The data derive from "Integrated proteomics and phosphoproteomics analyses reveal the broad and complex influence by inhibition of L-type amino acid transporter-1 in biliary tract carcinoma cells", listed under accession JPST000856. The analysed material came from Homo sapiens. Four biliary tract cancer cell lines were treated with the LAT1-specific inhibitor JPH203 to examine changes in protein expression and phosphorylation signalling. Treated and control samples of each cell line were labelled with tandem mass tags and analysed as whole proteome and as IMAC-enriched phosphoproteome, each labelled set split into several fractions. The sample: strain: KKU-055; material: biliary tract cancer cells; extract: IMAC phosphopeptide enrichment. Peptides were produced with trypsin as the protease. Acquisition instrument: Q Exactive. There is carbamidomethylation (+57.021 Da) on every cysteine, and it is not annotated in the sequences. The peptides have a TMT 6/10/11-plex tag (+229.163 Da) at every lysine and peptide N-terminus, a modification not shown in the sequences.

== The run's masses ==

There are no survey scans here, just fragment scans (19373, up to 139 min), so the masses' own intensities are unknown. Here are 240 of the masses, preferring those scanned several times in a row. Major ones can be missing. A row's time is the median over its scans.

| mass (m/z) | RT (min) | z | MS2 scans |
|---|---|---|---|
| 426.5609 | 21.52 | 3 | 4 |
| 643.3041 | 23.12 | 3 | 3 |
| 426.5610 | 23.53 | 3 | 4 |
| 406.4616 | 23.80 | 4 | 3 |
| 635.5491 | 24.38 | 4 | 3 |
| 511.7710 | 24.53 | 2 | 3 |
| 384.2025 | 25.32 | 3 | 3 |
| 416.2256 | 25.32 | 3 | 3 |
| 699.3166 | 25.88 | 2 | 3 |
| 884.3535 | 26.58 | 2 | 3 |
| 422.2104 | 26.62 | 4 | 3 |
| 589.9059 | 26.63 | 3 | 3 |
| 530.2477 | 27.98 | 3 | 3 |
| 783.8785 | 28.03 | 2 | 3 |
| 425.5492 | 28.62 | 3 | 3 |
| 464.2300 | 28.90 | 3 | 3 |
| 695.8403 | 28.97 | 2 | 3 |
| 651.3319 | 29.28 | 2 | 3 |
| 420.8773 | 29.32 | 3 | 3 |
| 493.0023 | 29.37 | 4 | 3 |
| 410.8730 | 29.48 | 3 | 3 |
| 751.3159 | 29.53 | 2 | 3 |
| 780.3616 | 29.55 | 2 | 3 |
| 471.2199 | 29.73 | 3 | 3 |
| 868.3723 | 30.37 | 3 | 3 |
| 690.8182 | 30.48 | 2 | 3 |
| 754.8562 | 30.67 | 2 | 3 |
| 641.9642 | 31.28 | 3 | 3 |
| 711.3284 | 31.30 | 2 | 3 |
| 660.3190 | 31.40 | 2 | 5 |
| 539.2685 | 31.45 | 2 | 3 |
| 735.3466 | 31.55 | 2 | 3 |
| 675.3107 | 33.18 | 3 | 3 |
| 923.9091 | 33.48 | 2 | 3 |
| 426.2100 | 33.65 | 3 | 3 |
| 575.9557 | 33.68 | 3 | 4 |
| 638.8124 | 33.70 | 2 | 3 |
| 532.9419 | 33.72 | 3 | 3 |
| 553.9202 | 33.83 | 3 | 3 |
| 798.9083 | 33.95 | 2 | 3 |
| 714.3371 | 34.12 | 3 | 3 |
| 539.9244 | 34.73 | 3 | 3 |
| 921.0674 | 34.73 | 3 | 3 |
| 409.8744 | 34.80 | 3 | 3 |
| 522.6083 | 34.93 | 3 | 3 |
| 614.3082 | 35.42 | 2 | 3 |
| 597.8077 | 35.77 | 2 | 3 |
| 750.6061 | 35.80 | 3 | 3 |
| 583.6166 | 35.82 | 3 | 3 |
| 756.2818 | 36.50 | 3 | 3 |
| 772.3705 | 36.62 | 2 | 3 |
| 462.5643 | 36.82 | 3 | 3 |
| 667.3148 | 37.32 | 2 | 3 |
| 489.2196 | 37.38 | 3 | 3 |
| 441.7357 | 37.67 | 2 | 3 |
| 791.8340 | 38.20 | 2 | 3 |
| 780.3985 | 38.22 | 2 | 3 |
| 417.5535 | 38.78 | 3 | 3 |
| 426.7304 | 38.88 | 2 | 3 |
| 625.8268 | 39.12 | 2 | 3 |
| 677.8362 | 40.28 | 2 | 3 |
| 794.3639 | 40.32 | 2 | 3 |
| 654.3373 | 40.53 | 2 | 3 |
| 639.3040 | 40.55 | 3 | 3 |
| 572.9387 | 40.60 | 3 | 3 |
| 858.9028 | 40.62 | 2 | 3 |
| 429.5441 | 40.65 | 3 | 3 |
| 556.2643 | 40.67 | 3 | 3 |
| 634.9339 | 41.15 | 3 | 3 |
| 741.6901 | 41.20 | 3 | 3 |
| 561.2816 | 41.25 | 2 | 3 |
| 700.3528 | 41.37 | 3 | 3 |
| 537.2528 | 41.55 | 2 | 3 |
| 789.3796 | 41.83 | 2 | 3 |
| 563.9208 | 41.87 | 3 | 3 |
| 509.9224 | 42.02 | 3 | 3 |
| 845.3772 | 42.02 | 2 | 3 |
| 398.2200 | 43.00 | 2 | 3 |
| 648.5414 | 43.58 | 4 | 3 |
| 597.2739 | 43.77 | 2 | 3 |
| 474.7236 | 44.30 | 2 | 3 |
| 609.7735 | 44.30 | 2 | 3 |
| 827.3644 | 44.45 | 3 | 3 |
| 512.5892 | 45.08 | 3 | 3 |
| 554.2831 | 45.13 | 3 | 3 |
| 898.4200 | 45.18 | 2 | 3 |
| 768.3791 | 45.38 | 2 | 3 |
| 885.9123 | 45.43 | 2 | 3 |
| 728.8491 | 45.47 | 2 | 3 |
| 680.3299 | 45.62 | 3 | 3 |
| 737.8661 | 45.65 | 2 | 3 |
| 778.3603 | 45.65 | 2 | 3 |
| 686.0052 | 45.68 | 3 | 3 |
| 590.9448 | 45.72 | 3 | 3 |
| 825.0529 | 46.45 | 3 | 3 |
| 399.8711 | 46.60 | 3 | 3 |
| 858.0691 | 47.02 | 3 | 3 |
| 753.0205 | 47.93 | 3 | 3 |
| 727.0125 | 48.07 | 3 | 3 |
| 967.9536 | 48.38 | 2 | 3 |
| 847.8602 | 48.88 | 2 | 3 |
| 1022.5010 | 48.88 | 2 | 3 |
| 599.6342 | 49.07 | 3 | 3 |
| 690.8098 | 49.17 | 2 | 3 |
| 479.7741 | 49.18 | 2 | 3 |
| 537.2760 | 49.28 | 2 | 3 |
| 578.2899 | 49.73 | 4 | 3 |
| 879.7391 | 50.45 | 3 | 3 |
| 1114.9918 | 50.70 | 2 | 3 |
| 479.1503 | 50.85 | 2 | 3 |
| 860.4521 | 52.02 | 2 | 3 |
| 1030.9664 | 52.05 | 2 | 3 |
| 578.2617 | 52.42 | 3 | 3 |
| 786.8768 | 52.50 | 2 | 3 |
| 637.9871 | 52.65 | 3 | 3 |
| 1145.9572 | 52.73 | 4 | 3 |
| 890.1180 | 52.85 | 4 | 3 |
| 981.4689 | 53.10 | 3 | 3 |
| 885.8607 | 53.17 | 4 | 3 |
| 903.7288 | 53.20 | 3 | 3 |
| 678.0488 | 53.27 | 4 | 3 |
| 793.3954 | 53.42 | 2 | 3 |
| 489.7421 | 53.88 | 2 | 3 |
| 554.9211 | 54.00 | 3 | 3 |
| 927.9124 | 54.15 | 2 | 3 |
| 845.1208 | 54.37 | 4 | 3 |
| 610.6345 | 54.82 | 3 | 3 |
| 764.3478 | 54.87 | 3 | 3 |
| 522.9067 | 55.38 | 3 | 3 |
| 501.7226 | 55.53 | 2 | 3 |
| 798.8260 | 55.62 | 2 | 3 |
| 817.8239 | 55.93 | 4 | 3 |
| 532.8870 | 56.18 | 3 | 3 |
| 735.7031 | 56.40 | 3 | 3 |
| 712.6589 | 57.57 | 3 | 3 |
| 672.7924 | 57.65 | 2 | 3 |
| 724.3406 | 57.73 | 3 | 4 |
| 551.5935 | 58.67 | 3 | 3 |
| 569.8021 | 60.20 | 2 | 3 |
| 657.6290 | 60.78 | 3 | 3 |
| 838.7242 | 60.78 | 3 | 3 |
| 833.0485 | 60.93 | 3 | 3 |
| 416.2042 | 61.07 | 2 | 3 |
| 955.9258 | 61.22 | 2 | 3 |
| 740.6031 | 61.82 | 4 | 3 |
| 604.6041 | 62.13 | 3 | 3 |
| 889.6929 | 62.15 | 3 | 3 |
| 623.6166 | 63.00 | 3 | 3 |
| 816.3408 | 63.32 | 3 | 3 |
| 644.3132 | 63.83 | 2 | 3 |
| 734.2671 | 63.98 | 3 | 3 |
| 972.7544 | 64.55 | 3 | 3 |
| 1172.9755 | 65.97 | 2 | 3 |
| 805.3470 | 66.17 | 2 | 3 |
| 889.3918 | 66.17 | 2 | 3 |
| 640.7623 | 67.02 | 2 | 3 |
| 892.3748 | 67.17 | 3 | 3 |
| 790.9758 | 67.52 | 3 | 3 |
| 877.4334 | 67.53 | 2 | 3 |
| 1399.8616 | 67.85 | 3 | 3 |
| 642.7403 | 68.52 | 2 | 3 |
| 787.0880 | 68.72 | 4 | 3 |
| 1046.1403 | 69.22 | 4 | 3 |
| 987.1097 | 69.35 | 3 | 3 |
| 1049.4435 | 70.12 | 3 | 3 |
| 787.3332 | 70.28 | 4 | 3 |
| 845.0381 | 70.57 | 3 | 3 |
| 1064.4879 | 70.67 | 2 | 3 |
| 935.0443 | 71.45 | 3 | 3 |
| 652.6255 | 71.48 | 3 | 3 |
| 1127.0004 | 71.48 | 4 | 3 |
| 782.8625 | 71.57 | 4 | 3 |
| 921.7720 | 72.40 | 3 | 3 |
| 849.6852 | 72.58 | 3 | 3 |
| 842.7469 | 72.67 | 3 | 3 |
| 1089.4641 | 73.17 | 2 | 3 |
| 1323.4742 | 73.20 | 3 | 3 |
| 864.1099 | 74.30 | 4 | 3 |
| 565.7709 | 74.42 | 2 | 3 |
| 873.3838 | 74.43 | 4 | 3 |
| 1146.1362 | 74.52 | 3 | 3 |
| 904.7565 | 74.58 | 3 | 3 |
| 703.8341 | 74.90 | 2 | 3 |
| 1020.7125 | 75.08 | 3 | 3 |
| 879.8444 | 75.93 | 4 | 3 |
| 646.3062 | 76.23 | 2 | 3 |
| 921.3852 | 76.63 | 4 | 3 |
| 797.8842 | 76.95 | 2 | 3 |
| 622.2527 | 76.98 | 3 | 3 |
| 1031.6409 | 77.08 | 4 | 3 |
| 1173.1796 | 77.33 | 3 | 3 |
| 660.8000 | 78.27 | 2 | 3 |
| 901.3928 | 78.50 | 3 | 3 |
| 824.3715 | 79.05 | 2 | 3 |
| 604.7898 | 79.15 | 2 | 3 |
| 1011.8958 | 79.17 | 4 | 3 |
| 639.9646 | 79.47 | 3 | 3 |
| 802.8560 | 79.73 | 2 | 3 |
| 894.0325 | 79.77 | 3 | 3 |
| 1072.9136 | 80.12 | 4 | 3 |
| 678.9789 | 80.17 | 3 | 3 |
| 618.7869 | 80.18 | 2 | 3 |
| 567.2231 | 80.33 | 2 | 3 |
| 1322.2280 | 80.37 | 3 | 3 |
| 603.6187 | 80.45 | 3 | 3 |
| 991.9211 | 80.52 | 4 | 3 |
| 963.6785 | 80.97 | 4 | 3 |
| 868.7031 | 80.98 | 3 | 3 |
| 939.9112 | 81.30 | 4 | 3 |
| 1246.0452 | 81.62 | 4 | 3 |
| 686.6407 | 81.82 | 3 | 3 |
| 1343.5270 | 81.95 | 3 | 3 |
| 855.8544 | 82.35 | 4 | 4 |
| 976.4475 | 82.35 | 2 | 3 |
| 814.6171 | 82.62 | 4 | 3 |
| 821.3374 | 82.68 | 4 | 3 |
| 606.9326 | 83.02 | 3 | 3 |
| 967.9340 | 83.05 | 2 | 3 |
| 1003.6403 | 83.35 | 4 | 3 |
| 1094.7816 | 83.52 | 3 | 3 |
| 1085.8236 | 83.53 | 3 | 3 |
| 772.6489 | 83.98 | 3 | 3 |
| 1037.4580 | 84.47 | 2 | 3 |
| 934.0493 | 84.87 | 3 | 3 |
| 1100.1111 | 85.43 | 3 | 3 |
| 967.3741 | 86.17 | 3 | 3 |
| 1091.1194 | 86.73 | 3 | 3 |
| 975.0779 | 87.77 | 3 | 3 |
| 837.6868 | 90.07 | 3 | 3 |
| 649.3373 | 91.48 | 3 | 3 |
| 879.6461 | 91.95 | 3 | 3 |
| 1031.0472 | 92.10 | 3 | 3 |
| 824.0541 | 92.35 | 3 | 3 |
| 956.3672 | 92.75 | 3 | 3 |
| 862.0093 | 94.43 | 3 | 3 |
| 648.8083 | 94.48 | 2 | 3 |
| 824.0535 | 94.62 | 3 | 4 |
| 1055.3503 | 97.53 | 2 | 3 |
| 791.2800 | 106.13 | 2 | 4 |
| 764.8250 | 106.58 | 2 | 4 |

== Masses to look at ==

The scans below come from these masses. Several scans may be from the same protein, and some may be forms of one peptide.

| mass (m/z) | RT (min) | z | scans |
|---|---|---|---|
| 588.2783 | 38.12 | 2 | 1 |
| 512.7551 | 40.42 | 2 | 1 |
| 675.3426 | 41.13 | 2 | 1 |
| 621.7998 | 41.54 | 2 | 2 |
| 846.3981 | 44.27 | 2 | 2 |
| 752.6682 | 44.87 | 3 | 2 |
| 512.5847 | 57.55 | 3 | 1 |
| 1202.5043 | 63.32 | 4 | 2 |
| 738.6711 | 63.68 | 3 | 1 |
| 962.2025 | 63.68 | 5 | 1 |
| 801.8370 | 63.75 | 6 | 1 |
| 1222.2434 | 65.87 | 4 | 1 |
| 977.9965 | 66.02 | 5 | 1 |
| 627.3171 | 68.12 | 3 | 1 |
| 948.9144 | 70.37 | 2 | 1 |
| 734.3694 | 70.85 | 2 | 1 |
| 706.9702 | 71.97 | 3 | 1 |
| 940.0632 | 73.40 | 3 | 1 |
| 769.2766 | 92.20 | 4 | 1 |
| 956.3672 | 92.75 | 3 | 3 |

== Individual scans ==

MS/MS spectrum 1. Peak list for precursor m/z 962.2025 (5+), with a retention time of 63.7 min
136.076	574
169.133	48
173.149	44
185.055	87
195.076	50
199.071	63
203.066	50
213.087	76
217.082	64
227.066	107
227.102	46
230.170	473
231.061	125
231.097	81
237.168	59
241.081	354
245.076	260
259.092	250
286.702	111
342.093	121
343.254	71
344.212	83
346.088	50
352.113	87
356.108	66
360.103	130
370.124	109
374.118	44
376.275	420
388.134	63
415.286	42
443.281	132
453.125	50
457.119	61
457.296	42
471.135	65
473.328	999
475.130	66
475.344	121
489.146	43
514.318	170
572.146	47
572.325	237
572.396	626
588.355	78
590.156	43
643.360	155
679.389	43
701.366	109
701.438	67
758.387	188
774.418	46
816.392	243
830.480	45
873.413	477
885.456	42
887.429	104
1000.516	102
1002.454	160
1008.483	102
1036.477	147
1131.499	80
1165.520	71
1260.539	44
Explained peaks: y1 376.275 | y2 473.328 | y2^2 237.168 | y3 588.355 | y5 774.418 | y7 1000.516 | y8^2 679.389 | b1 343.254 | b3 457.296 | b4 572.325 | b5 701.366 | b6 816.392 | b7 873.413 | b8 1036.477 | b9 1165.520 | y6-H2O 885.456 | a8 1008.483 | int SE-H2O 199.071 | int DD-CO 203.066 | int DP 213.087 | int SE 217.082 | int DE-H2O 227.066 | int PE 227.102 | int DD 231.061 | int ET 231.097 | int EE-H2O 241.081 | int DE 245.076 | int EE 259.092 | int DED-H2O 342.093 | int DDD 346.088 | int EED-H2O 356.108 | int DED 360.103 | int EEE-H2O 370.124 | int EED 374.118 | int EEE 388.134 | int EDDD 475.130 | Imm-Y 136.076 | cleaved tag 230.170
Leading candidate: LGGDEDGYEEEEDENS[+79.9663]RQSEDDDS[+79.9663]ETEKPEADDPK picked at isotope +1
Estimated confidence: 25%
Other candidates: LGGDEDGYEEEEDENSRQS[+79.9663]EDDDS[+79.9663]ETEKPEADDPK picked at isotope +1, 20%; LGGDEDGYEEEEDENS[+79.9663]RQS[+79.9663]EDDDSETEKPEADDPK picked at isotope +1, 15%; LGGDEDGYEEEEDENS[+79.9663]RQSEDDDSET[+79.9663]EKPEADDPK picked at isotope +1, 10%; another sequence or form, 30%
From: SAP30-binding protein (SAP30BP, Q9UHR5), if the peptide is right

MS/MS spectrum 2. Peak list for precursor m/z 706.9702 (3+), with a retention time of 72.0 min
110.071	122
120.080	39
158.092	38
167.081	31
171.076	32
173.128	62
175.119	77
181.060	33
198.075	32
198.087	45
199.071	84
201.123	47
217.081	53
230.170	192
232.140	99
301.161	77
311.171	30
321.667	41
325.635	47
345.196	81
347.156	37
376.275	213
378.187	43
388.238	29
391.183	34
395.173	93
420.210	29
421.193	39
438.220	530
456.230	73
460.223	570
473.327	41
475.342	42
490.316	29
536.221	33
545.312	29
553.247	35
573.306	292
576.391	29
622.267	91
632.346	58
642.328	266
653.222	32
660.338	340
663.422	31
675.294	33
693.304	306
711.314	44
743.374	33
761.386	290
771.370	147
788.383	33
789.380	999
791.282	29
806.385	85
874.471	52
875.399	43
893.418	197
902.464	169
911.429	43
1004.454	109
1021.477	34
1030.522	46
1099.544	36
Explained peaks: y1 175.119 | y2 232.140 | b1 345.196 | b2 460.223 | b3 573.306 | b4 660.338 | b5 789.380 | b6 902.464 | b7 1030.522 | y1-NH3 158.092 | y3-H3PO4 301.161 | y4-H3PO4 438.220 | y5-H3PO4 553.247 | y7-H3PO4 791.282 | b4-H2O 642.328 | b5-H2O 771.370 | b8-H2O 1099.544 | a3 545.312 | a4 632.346 | a5 761.386 | a6 874.471 | int IS-CO 173.128 | int SE-H2O 199.071 | int IS 201.123 | int SE 217.081 | Imm-H 110.071 | cleaved tag 230.170
Leading candidate: DDISEIQSLAS[+79.9663]DHS[+79.9663]GR
Estimated confidence: 70%
Other candidates: DDISEIQS[+79.9663]LASDHS[+79.9663]GR, 25%
From: Tight junction protein 1 (TJP1, Q07157)

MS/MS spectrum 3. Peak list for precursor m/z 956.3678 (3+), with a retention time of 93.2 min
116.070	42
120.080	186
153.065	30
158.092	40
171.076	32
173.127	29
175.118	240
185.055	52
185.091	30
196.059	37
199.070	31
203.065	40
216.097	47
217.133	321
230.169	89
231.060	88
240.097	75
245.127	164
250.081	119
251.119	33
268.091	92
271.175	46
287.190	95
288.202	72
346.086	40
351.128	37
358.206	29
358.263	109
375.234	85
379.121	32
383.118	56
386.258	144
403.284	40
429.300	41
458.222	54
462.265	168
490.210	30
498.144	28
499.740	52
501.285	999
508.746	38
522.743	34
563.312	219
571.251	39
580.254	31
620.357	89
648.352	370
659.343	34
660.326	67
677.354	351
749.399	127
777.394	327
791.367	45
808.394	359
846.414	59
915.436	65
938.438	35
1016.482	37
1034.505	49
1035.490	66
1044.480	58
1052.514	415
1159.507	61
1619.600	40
Explained peaks: y1 175.118 | y2 288.202 | y3 375.234 | y4 462.265 | y5 563.312 | y6 677.354 | y7 808.394 | y9 1052.514 | b1 287.190 | b2 386.258 | b3 501.285 | b4 648.352 | b5 777.394 | y1-NH3 158.092 | y2-NH3 271.175 | y3-NH3 358.206 | y6-H2O 659.343 | y6-NH3 660.326 | y7-NH3 791.367 | y8-NH3 938.438 | y9-H2O 1034.505 | y9-NH3 1035.490 | b6-H3PO4 846.414 | a2 358.263 | a4 620.357 | a5 749.399 | int DD-CO 203.065 | int NT 216.097 | int PF-CO 217.133 | int DD 231.060 | int PF 245.127 | int DDD 346.086 | int PFMN 490.210 | Imm-F 120.080 | cleaved tag 230.169
Leading candidate: GVDFES[+79.9663]S[+79.9663]EDDDDDPFMNTSSLR
Estimated confidence: 99%
From: Double-strand break repair protein MRE11 (MRE11, P49959)

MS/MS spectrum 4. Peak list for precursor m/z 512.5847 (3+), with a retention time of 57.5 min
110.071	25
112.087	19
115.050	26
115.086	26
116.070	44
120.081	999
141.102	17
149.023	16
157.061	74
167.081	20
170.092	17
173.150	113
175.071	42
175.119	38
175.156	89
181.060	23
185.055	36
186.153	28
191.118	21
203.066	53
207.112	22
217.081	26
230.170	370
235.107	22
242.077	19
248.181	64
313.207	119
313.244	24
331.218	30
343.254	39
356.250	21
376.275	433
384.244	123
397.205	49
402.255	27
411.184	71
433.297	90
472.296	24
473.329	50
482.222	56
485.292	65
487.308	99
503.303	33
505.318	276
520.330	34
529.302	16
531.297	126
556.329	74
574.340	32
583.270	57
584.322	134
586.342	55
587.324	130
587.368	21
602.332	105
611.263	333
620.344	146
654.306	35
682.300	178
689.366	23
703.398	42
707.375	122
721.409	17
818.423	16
Explained peaks: y1 376.275 | y2 505.318 | y3 620.344 | y4 707.375 | b1 411.184 | b2 482.222 | b3 611.263 | b4 682.300 | y2-H2O 487.308 | y3-H2O 602.332 | y4-H2O 689.366 | b2-H3PO4 384.244 | b4-H3PO4 584.322 | b6-H3PO4 818.423 | a3 583.270 | a4 654.306 | int SD-CO 175.071 | int SD-H2O 185.055 | int SD 203.066 | int FS-CO 207.112 | int FS 235.107 | Imm-F 120.081 | cleaved tag 230.170
Leading candidate: T[+79.9663]AEAFSDEK
Estimated confidence: 99%
From: tRNA (guanine(37)-N(1))-methyltransferase (TRMT5, Q32P41)

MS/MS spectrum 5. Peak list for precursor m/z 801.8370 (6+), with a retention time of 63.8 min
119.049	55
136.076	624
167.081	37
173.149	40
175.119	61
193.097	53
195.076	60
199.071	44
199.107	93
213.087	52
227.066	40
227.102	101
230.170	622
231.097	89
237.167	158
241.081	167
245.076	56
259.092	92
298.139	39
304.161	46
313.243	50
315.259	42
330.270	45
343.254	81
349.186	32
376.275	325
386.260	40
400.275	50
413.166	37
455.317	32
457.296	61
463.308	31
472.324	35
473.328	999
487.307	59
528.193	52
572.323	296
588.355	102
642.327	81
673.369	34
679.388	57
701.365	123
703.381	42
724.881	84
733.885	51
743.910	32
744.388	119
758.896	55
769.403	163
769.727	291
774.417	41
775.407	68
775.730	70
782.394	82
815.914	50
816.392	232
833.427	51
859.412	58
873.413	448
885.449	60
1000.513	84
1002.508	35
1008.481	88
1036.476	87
Explained peaks: y1 376.275 | y2 473.328 | y2^2 237.167 | y3 588.355 | y4 703.381 | y5 774.417 | y7 1000.513 | y8^2 679.388 | y9^2 743.910 | b1 343.254 | b2 400.275 | b3 457.296 | b4 572.323 | b5 701.365 | b6 816.392 | b7 873.413 | b8 1036.476 | y2-H2O 455.317 | y6-H2O 885.449 | a1 315.259 | a5 673.369 | a8 1008.481 | int PE-CO 199.107 | int DP 213.087 | int DE-H2O 227.066 | int PE 227.102 | int ET 231.097 | int EE-H2O 241.081 | int DE 245.076 | int EE 259.092 | int PEA 298.139 | int PEAD 413.166 | int EK 487.307 | int PEADD 528.193 | Imm-Y 136.076 | cleaved tag 230.170
Leading candidate: LGGDEDGYEEEEDENS[+79.9663]RQSEDDDS[+79.9663]ETEKPEADDPK
Estimated confidence: 25%
Other candidates: LGGDEDGYEEEEDENSRQS[+79.9663]EDDDS[+79.9663]ETEKPEADDPK, 25%; LGGDEDGYEEEEDENS[+79.9663]RQS[+79.9663]EDDDSETEKPEADDPK, 15%; LGGDEDGYEEEEDENS[+79.9663]RQSEDDDSET[+79.9663]EKPEADDPK, 10%; another sequence or form, 25%
From: SAP30-binding protein (SAP30BP, Q9UHR5), if the peptide is right

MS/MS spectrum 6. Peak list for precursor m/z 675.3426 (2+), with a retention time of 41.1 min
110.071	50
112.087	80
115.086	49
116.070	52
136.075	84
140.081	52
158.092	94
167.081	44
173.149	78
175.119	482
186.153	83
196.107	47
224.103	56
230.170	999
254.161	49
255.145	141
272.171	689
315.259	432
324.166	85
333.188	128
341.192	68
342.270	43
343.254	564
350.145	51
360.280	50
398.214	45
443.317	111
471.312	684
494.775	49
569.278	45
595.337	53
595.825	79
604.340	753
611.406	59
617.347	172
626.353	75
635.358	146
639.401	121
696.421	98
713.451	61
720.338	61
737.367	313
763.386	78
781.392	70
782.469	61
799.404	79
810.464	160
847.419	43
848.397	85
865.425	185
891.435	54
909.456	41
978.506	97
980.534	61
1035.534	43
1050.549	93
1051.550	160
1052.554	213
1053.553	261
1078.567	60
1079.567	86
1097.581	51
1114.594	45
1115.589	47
Explained peaks: y1 175.119 | y2 272.171 | b1 343.254 | b2 471.312 | b4 639.401 | b5 696.421 | b6 810.464 | y1-NH3 158.092 | y2-H2O 254.161 | y2-NH3 255.145 | y3-H3PO4 341.192 | y8-H3PO4 781.392 | y9-H3PO4 909.456 | b8-H3PO4 980.534 | a1 315.259 | a2 443.317 | a4 611.406 | a6 782.469 | p-H3PO4^2 626.353 | Imm-R-NH3 112.087 | cleaved tag 230.170
Leading candidate: IQPAGNTS[+79.9663]PR
Estimated confidence: 99%
From: Casein kinase I isoform epsilon (CSNK1E, P49674)

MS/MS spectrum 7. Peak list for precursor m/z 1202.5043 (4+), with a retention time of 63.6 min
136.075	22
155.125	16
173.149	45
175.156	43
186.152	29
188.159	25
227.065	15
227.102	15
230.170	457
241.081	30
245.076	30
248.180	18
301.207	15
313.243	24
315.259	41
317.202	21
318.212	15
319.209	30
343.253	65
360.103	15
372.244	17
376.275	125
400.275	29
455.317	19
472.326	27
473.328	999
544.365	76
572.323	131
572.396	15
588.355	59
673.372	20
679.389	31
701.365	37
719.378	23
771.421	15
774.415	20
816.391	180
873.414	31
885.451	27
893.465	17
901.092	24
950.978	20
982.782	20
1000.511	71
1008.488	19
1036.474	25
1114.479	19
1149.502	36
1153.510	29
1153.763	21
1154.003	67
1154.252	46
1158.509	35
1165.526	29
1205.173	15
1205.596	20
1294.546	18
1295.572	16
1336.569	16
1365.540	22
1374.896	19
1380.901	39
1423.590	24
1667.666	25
Explained peaks: y1 376.275 | y2 473.328 | y3 588.355 | y5 774.415 | y7 1000.511 | y8^2 679.389 | b1 343.253 | b2 400.275 | b4 572.323 | b5 701.365 | b6 816.391 | b7 873.414 | b8 1036.474 | b9 1165.526 | b13 1667.666 | y2-H2O 455.317 | y6-H2O 885.451 | y12-H3PO4^2 893.465 | y13-H3PO4^2 950.978 | y14-H3PO4^2 1008.488 | a1 315.259 | a5 673.372 | int DE-H2O 227.065 | int PE 227.102 | int DE 245.076 | int DED 360.103 | Imm-Y 136.075 | cleaved tag 230.170
Leading candidate: LGGDEDGYEEEEDENS[+79.9663]RQSEDDDS[+79.9663]ETEKPEADDPK picked at isotope +1
Estimated confidence: 35%
Other candidates: LGGDEDGYEEEEDENSRQS[+79.9663]EDDDS[+79.9663]ETEKPEADDPK picked at isotope +1, 35%; LGGDEDGYEEEEDENS[+79.9663]RQSEDDDSET[+79.9663]EKPEADDPK picked at isotope +1, 15%; LGGDEDGYEEEEDENSRQS[+79.9663]EDDDSET[+79.9663]EKPEADDPK picked at isotope +1, 15%
From: SAP30-binding protein (SAP30BP, Q9UHR5)

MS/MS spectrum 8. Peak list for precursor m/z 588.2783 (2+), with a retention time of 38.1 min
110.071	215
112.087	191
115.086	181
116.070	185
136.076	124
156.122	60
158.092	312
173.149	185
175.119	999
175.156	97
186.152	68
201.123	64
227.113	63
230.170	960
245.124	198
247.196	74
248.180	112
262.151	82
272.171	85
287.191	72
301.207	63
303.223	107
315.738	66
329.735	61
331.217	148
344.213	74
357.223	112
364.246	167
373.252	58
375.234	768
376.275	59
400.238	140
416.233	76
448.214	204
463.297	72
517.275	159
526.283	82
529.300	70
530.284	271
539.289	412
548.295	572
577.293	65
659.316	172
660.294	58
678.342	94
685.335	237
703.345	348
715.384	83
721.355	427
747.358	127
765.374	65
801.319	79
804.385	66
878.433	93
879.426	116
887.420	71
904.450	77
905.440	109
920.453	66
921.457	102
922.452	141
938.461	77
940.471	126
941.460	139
Explained peaks: y1 175.119 | y2 262.151 | y3 375.234 | y5 577.293 | y6 678.342 | b1 331.217 | b5 801.319 | y1-NH3 158.092 | y2-NH3 245.124 | y3-H2O 357.223 | y7-H3PO4 747.358 | b2-H3PO4 400.238 | b5-H3PO4 703.345 | a1 303.223 | p-H3PO4^2 539.289 | Imm-R-NH3 112.087 | cleaved tag 230.170
Leading candidate: TS[+79.9663]TSDLSR
Estimated confidence: 95%
From: Rho GTPase-activating protein 21 (ARHGAP21, Q5T5U3)

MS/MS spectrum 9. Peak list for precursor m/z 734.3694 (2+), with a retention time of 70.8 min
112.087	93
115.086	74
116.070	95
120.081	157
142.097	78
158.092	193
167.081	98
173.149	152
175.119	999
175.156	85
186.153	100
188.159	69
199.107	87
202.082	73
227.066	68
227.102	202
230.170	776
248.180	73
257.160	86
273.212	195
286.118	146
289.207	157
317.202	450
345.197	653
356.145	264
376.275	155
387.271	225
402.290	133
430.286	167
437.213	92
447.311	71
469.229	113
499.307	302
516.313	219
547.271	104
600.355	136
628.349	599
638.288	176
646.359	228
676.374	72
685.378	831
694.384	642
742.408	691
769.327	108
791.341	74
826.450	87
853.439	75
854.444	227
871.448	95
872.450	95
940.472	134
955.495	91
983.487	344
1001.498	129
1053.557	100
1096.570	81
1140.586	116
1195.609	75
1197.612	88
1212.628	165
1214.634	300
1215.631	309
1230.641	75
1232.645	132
Explained peaks: y1 175.119 | y3 387.271 | y4 516.313 | y6 742.408 | y7 871.448 | b1 317.202 | b2 430.286 | y1-NH3 158.092 | y2-NH3 257.160 | y7-H2O 853.439 | y8-H3PO4 940.472 | y9-H3PO4 1053.557 | b3-H3PO4 499.307 | b4-H3PO4 628.349 | b6-H3PO4 854.444 | b7-H3PO4 983.487 | b8-H3PO4 1096.570 | a1 289.207 | a2 402.290 | p-H3PO4^2 685.378 | int EP-CO 199.107 | int EP 227.102 | int EPE 356.145 | int PEEL 469.229 | Imm-R-NH3 112.087 | cleaved tag 230.170 | y7 isotope 872.450
Leading candidate: SLS[+79.9663]EPEELVR
Estimated confidence: 99%
From: Protein FAM53A (FAM53A, Q6NSI3)

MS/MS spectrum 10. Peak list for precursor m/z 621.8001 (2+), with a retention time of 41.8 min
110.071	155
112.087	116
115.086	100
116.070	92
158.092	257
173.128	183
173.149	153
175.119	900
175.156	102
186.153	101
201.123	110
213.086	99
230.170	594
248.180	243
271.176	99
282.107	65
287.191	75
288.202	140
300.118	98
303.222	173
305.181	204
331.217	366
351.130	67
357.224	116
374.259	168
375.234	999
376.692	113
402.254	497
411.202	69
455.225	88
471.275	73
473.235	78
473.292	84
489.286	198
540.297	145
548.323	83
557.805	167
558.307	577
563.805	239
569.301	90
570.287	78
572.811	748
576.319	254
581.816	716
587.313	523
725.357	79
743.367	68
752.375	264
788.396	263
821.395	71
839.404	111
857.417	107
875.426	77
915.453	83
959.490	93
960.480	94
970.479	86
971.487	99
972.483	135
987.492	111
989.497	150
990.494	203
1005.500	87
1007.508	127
Explained peaks: y1 175.119 | y2 288.202 | y3 375.234 | y5 587.313 | b1 331.217 | b2 402.254 | b3 489.286 | y1-NH3 158.092 | y2-NH3 271.176 | y3-H2O 357.224 | y4-NH3 473.235 | y5-H2O 569.301 | y5-NH3 570.287 | y7-H3PO4 743.367 | b3-H2O 471.275 | b4-H3PO4 558.307 | b7-H3PO4 857.417 | a1 303.222 | a2 374.259 | p-H3PO4^2 572.811 | int SL-CO 173.128 | int SL 201.123 | int PD 213.086 | int PDS-H2O 282.107 | int PDS 300.118 | Imm-R-NH3 112.087 | cleaved tag 230.170
Leading candidate: TASS[+79.9663]PDSLR
Estimated confidence: 95%
From: Plexin-A1 (PLXNA1, Q9UIW2) (or a close relative)

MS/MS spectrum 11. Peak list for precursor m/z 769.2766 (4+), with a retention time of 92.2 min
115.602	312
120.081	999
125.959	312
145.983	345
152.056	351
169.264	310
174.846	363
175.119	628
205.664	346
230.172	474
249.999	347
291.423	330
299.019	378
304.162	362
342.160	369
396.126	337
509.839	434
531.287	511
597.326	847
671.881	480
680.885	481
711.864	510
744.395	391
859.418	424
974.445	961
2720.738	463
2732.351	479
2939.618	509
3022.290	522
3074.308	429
Explained peaks: y1 175.119 | y2 304.162 | y4 531.287 | b3 597.326 | b4 744.395 | b5 859.418 | b6 974.445 | Imm-F 120.081 | cleaved tag 230.172
Leading candidate: YFGFDDLS[+79.9663]ES[+79.9663]EDDEDDDCQVER
Estimated confidence: 90%
From: Wings apart-like protein homolog (WAPL, Q7Z5K2)

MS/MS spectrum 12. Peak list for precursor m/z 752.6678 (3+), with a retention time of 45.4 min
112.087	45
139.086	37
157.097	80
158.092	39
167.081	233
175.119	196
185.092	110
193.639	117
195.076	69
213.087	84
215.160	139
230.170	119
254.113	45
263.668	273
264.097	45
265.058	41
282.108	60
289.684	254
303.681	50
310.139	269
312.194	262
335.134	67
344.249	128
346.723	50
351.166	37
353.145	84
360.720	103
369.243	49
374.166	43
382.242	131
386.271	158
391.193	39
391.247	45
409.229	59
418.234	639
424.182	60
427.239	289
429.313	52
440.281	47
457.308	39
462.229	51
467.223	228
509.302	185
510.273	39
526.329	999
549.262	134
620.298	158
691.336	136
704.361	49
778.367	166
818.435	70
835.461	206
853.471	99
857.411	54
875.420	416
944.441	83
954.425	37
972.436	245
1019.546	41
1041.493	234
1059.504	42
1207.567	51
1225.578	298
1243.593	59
Explained peaks: y1 175.119 | y3 391.193 | y4 462.229 | y5 549.262 | y6 620.298 | y7 691.336 | y8 778.367 | y9 875.420 | b1 386.271 | b1^2 193.639 | b2 457.308 | b6^2 467.223 | y1-NH3 158.092 | y3-NH3 374.166 | y9-H2O 857.411 | y10-H3PO4 944.441 | y11-H3PO4 1041.493 | y13-H3PO4 1225.578 | b2-NH3 440.281 | b3-H3PO4 526.329 | b3-H3PO4^2 263.668 | b4-H3PO4^2 312.194 | b5-H3PO4^2 360.720 | b6-H3PO4 835.461 | b6-H3PO4^2 418.234 | b8-H3PO4 1019.546 | b8-H3PO4^2 510.273 | a2 429.313 | int PS-CO 157.097 | int PS-H2O 167.081 | int PS 185.092 | int PD 213.087 | int S[+79.9663]P 265.058 | int PPD 310.139 | Imm-R-NH3 112.087 | cleaved tag 230.170
Leading candidate: RAS[+79.9663]PPDPSPS[+79.9663]PSAASASER
Estimated confidence: 98%
From: Little elongation complex subunit 1 (ICE1, Q9Y2F5)

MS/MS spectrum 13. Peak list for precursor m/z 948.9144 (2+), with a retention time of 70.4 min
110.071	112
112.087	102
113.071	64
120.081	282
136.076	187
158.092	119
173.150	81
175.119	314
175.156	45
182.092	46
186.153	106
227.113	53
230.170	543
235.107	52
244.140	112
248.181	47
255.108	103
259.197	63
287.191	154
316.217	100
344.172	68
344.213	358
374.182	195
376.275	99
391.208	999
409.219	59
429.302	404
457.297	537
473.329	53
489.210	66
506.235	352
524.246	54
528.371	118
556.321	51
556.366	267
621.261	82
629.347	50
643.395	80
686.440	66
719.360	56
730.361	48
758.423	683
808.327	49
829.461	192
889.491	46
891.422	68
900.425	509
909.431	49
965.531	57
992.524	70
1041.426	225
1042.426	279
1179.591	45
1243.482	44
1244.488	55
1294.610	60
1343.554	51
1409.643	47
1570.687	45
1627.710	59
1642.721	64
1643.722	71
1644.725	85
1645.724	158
Explained peaks: y1 175.119 | b1 287.191 | b2 344.213 | b3 457.297 | b4 556.366 | b5 643.395 | b6 758.423 | b7 829.461 | b8 992.524 | y1-NH3 158.092 | y2-H3PO4 244.140 | y3-H3PO4 391.208 | y4-H3PO4 506.235 | y5-H3PO4 621.261 | y9-H3PO4 1041.426 | y11-H3PO4 1243.482 | a1 259.197 | a2 316.217 | a3 429.302 | a4 528.371 | int AY 235.107 | Imm-R-NH3 112.087 | Imm-F 120.081 | Imm-Y 136.076 | cleaved tag 230.170 | y9-H3PO4 isotope 1042.426 | y11-H3PO4 isotope 1244.488
Leading candidate: GGLVSDAYGEDDFS[+79.9663]R
Estimated confidence: 99%
From: SAP30-binding protein (SAP30BP, Q9UHR5)

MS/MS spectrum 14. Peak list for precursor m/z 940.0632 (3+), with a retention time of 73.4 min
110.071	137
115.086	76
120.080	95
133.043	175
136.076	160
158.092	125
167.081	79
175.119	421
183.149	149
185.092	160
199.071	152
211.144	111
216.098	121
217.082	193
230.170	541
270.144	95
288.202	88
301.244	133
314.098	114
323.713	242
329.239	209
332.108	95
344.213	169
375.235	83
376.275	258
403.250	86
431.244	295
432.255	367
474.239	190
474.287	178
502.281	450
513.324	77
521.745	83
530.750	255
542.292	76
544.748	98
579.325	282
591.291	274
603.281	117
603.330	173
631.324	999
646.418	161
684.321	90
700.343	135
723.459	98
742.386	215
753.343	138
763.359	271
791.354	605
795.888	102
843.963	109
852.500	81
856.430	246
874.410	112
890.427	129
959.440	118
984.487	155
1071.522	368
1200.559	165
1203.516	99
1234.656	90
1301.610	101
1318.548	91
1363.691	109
Explained peaks: y1 175.119 | y2 288.202 | y3 375.235 | y4 432.255 | y5 579.325 | y6 742.386 | y7 856.430 | y8 984.487 | y9 1071.522 | y10 1200.559 | y11 1301.610 | b1 344.213 | b2 431.244 | b3 502.281 | b4 631.324 | b5 791.354 | b6 890.427 | y1-NH3 158.092 | b7-H3PO4 959.440 | b9-H3PO4 1203.516 | b10-H3PO4 1318.548 | a2 403.250 | a3 474.287 | a4 603.330 | a5 763.359 | int DT-H2O 199.071 | int SQ 216.098 | int DT 217.082 | int DDT-H2O 314.098 | int DDT 332.108 | Imm-F 120.080 | Imm-C(cam) 133.043 | Imm-Y 136.076 | cleaved tag 230.170
Leading candidate: NSAECVS[+79.9663]EDDTTESQNYFGSLR
Estimated confidence: 99%
From: Little elongation complex subunit 1 (ICE1, Q9Y2F5)

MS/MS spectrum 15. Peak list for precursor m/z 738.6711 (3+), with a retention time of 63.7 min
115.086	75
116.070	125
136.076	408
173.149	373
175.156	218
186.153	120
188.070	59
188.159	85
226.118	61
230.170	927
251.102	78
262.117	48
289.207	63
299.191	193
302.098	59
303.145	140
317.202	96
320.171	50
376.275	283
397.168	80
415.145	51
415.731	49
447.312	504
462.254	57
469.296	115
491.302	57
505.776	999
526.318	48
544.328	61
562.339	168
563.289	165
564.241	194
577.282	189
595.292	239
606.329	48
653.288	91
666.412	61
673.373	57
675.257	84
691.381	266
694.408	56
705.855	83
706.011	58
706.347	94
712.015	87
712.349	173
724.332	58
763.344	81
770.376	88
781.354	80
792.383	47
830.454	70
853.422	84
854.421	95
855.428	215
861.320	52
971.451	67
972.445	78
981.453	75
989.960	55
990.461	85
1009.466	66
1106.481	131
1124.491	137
Explained peaks: y1 376.275 | y2 447.312 | y3 562.339 | y4 691.381 | y6^2 505.776 | y7^2 563.289 | y10^2 705.855 | y11^2 770.376 | b1 397.168 | b3 675.257 | b5 861.320 | y3-H2O 544.328 | y4-H2O 673.373 | y5-NH3 830.454 | y5-NH3^2 415.731 | b2-H3PO4 462.254 | b3-H3PO4 577.282 | b5-H3PO4 763.344 | b8-H3PO4 1106.481 | p-H3PO4^3 706.011 | int DEG 302.098 | int YR 320.171 | int DYRE 564.241 | Imm-Y 136.076 | cleaved tag 230.170 | p-H3PO4^3 isotope 706.347
Leading candidate: S[+79.9663]YDEGLDDYREDAK
Estimated confidence: 99%
From: Rho GTPase-activating protein 21 (ARHGAP21, Q5T5U3)

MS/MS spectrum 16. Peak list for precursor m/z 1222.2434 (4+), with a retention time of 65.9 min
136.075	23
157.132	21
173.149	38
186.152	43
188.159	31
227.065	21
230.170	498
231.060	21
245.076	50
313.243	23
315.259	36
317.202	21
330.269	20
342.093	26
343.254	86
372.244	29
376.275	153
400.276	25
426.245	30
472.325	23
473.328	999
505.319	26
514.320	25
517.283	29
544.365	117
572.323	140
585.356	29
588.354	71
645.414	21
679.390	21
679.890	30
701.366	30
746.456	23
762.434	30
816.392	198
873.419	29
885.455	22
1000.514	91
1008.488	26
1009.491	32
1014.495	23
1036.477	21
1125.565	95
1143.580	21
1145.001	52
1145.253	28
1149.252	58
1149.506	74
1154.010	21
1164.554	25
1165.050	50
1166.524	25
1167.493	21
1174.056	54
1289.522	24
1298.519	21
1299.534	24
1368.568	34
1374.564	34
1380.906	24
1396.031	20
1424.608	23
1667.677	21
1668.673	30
Explained peaks: y1 376.275 | y2 473.328 | y3 588.354 | y7 1000.514 | y8^2 679.390 | b1 343.254 | b2 400.276 | b4 572.323 | b5 701.366 | b6 816.392 | b7 873.419 | b8 1036.477 | b13 1667.677 | y6-H2O 885.455 | y14-H3PO4^2 1008.488 | a1 315.259 | int DE-H2O 227.065 | int DD 231.060 | int DE 245.076 | Imm-Y 136.075 | cleaved tag 230.170 | y8^2 isotope 679.890 | b13 isotope 1668.673
Leading candidate: LGGDEDGYEEEEDENS[+79.9663]RQS[+79.9663]EDDDS[+79.9663]ETEKPEADDPK
Estimated confidence: 45%
Other candidates: LGGDEDGYEEEEDENS[+79.9663]RQS[+79.9663]EDDDSET[+79.9663]EKPEADDPK, 25%; LGGDEDGYEEEEDENS[+79.9663]RQSEDDDS[+79.9663]ET[+79.9663]EKPEADDPK, 10%; LGGDEDGYEEEEDENSRQS[+79.9663]EDDDS[+79.9663]ET[+79.9663]EKPEADDPK, 5%; another sequence or form, 15%
From: SAP30-binding protein (SAP30BP, Q9UHR5)

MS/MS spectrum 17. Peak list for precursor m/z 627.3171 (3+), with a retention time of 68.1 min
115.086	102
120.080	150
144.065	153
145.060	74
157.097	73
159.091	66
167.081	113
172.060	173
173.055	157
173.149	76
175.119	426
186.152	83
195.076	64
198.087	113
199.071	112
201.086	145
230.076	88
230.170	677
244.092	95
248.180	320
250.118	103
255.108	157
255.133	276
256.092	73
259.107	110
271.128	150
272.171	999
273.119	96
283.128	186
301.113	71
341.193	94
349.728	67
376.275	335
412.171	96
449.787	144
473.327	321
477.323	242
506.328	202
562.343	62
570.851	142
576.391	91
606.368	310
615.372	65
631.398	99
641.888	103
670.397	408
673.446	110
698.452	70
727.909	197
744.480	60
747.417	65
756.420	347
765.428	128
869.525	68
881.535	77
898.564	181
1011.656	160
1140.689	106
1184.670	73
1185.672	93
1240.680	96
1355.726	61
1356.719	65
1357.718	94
Explained peaks: none made
Leading candidate: not identified

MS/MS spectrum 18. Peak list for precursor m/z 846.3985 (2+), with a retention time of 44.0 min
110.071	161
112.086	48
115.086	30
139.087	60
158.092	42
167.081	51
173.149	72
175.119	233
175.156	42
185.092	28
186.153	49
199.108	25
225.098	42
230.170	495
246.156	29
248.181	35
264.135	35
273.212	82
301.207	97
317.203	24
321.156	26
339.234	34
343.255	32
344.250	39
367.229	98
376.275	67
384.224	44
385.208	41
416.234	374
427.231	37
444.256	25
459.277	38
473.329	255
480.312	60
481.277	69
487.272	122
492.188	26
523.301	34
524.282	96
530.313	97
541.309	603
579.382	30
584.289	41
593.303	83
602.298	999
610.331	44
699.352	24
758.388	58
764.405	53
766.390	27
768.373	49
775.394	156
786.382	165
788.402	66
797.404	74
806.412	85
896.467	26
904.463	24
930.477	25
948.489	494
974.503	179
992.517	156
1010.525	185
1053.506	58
Explained peaks: y1 175.119 | y2 246.156 | y4 444.256 | y5 541.309 | b1 301.207 | b2 416.234 | b3 487.272 | b4 602.298 | b5 699.352 | b6 786.382 | y1-NH3 158.092 | y4-NH3 427.231 | y5-H2O 523.301 | y5-NH3 524.282 | y6-H3PO4 610.331 | y10-H3PO4 992.517 | b4-H2O 584.289 | b6-H2O 768.373 | b9-H3PO4 1053.506 | a1 273.212 | a3 459.277 | a6 758.388 | p-H3PO4^2 797.404 | int PS-H2O 167.081 | int PS 185.092 | int PT 199.108 | Imm-R-NH3 112.086 | cleaved tag 230.170
Leading candidate: ADADPSPTS[+79.9663]PPTAR
Estimated confidence: 95%
From: Uridine-cytidine kinase-like 1 (UCKL1, Q9NWZ5)

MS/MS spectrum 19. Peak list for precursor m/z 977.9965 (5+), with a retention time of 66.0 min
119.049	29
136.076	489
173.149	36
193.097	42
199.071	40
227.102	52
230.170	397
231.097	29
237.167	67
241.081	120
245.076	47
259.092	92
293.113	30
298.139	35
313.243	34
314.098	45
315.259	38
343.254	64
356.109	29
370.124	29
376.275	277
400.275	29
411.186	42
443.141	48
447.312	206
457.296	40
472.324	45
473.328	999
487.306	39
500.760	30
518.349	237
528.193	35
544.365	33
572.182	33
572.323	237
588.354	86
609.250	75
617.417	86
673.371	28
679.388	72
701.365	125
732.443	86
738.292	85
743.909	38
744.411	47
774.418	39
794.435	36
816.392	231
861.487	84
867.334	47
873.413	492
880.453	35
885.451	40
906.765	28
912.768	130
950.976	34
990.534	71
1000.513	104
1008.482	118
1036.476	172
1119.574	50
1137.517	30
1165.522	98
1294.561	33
Explained peaks: y1 376.275 | y2 473.328 | y2^2 237.167 | y3 588.354 | y5 774.418 | y7 1000.513 | y7^2 500.760 | y8^2 679.388 | y9^2 743.909 | y10^2 794.435 | b1 343.254 | b2 400.275 | b3 457.296 | b4 572.323 | b5 701.365 | b6 816.392 | b7 873.413 | b8 1036.476 | b9 1165.522 | b10 1294.561 | y6-H2O 885.451 | y13-H3PO4^2 950.976 | a1 315.259 | a5 673.371 | a8 1008.482 | a9 1137.517 | int PE 227.102 | int ET 231.097 | int EE-H2O 241.081 | int DE 245.076 | int EE 259.092 | int YE 293.113 | int PEA 298.139 | int EK 487.306 | int PEADD 528.193 | Imm-Y 136.076 | cleaved tag 230.170 | y9^2 isotope 744.411
Leading candidate: LGGDEDGYEEEEDENS[+79.9663]RQS[+79.9663]EDDDS[+79.9663]ETEKPEADDPK
Estimated confidence: 70%
Other candidates: LGGDEDGYEEEEDENS[+79.9663]RQS[+79.9663]EDDDSET[+79.9663]EKPEADDPK, 5%; another sequence or form, 25%
From: SAP30-binding protein (SAP30BP, Q9UHR5), if the peptide is right

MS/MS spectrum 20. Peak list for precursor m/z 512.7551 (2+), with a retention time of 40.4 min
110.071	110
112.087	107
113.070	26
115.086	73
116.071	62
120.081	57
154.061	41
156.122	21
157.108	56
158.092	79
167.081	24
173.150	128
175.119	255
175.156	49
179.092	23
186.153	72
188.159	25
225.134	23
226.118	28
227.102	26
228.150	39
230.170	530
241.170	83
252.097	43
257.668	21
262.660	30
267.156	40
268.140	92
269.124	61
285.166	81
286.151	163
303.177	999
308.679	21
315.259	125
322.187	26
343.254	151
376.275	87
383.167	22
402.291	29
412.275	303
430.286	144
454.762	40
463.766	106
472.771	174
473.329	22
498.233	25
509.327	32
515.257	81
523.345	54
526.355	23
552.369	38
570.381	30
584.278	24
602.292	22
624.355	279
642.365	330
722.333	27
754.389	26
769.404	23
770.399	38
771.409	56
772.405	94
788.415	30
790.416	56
Explained peaks: y1 175.119 | y5 515.257 | b1 343.254 | y1-H2O 157.108 | y1-NH3 158.092 | y5-NH3 498.233 | y6-H3PO4 584.278 | b2-H3PO4 412.275 | a1 315.259 | p-H3PO4^2 463.766 | Imm-R-NH3 112.087 | cleaved tag 230.170
Leading candidate: LS[+79.9663]GEGPR
Estimated confidence: 45%
Other candidates: another sequence or form, 55%
From: Circadian-associated transcriptional repressor (CIART, Q8N365), if the peptide is right

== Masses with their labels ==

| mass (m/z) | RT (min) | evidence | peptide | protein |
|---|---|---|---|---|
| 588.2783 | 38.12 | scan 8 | TS[+79.9663]TSDLSR | ARHGAP21 |
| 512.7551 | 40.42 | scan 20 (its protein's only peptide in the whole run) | LS[+79.9663]GEGPR (only a guess) | CIART, if the peptide is right (rests on one peptide) |
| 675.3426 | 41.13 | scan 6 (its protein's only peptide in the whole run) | IQPAGNTS[+79.9663]PR | CSNK1E (rests on one peptide) |
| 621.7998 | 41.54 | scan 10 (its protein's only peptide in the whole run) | TASS[+79.9663]PDSLR | PLXNA1 (or a close relative) (rests on one peptide) |
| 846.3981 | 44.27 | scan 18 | ADADPSPTS[+79.9663]PPTAR | UCKL1 |
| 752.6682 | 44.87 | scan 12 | RAS[+79.9663]PPDPSPS[+79.9663]PSAASASER | ICE1 |
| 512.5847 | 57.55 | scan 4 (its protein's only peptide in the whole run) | T[+79.9663]AEAFSDEK | TRMT5 (rests on one peptide) |
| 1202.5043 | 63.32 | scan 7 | LGGDEDGYEEEEDENS[+79.9663]RQSEDDDS[+79.9663]ETEKPEADDPK picked at isotope +1 (site uncertain) | SAP30BP |
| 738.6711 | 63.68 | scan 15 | S[+79.9663]YDEGLDDYREDAK | ARHGAP21 |
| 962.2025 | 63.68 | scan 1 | LGGDEDGYEEEEDENS[+79.9663]RQSEDDDS[+79.9663]ETEKPEADDPK picked at isotope +1 (only a guess) | SAP30BP, if the peptide is right |
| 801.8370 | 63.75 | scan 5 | LGGDEDGYEEEEDENS[+79.9663]RQSEDDDS[+79.9663]ETEKPEADDPK (only a guess) | SAP30BP, if the peptide is right |
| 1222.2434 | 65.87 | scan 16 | LGGDEDGYEEEEDENS[+79.9663]RQS[+79.9663]EDDDS[+79.9663]ETEKPEADDPK (site uncertain) | SAP30BP |
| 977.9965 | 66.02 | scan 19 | LGGDEDGYEEEEDENS[+79.9663]RQS[+79.9663]EDDDS[+79.9663]ETEKPEADDPK (uncertain) | SAP30BP, if the peptide is right |
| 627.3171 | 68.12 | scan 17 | unknown | - |
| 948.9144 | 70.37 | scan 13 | GGLVSDAYGEDDFS[+79.9663]R | SAP30BP |
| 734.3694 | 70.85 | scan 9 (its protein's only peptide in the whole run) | SLS[+79.9663]EPEELVR | FAM53A (rests on one peptide) |
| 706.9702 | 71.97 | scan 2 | DDISEIQSLAS[+79.9663]DHS[+79.9663]GR (site uncertain) | TJP1 |
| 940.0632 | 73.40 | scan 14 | NSAECVS[+79.9663]EDDTTESQNYFGSLR | ICE1 |
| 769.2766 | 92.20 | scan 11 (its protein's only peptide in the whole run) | YFGFDDLS[+79.9663]ES[+79.9663]EDDEDDDCQVER | WAPL (rests on one peptide) |
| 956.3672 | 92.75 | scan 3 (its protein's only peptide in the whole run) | GVDFES[+79.9663]S[+79.9663]EDDDDDPFMNTSSLR | MRE11 (rests on one peptide) |

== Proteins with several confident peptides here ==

- Scans 7, 13 and 16: 2 peptides of SAP30-binding protein (SAP30BP, Q9UHR5). These scans cover residues 39-88 of its 308 residues. Scans 1, 5 and 19 may belong here too.
- Scans 8 and 15: 2 peptides of Rho GTPase-activating protein 21 (ARHGAP21, Q5T5U3). These scans cover residues 881-894 and 1860-1867 of its 1958 residues.
- Scans 12 and 14: 2 peptides of Little elongation complex subunit 1 (ICE1, Q9Y2F5). These scans cover residues 387-408 and 1690-1708 of its 2266 residues.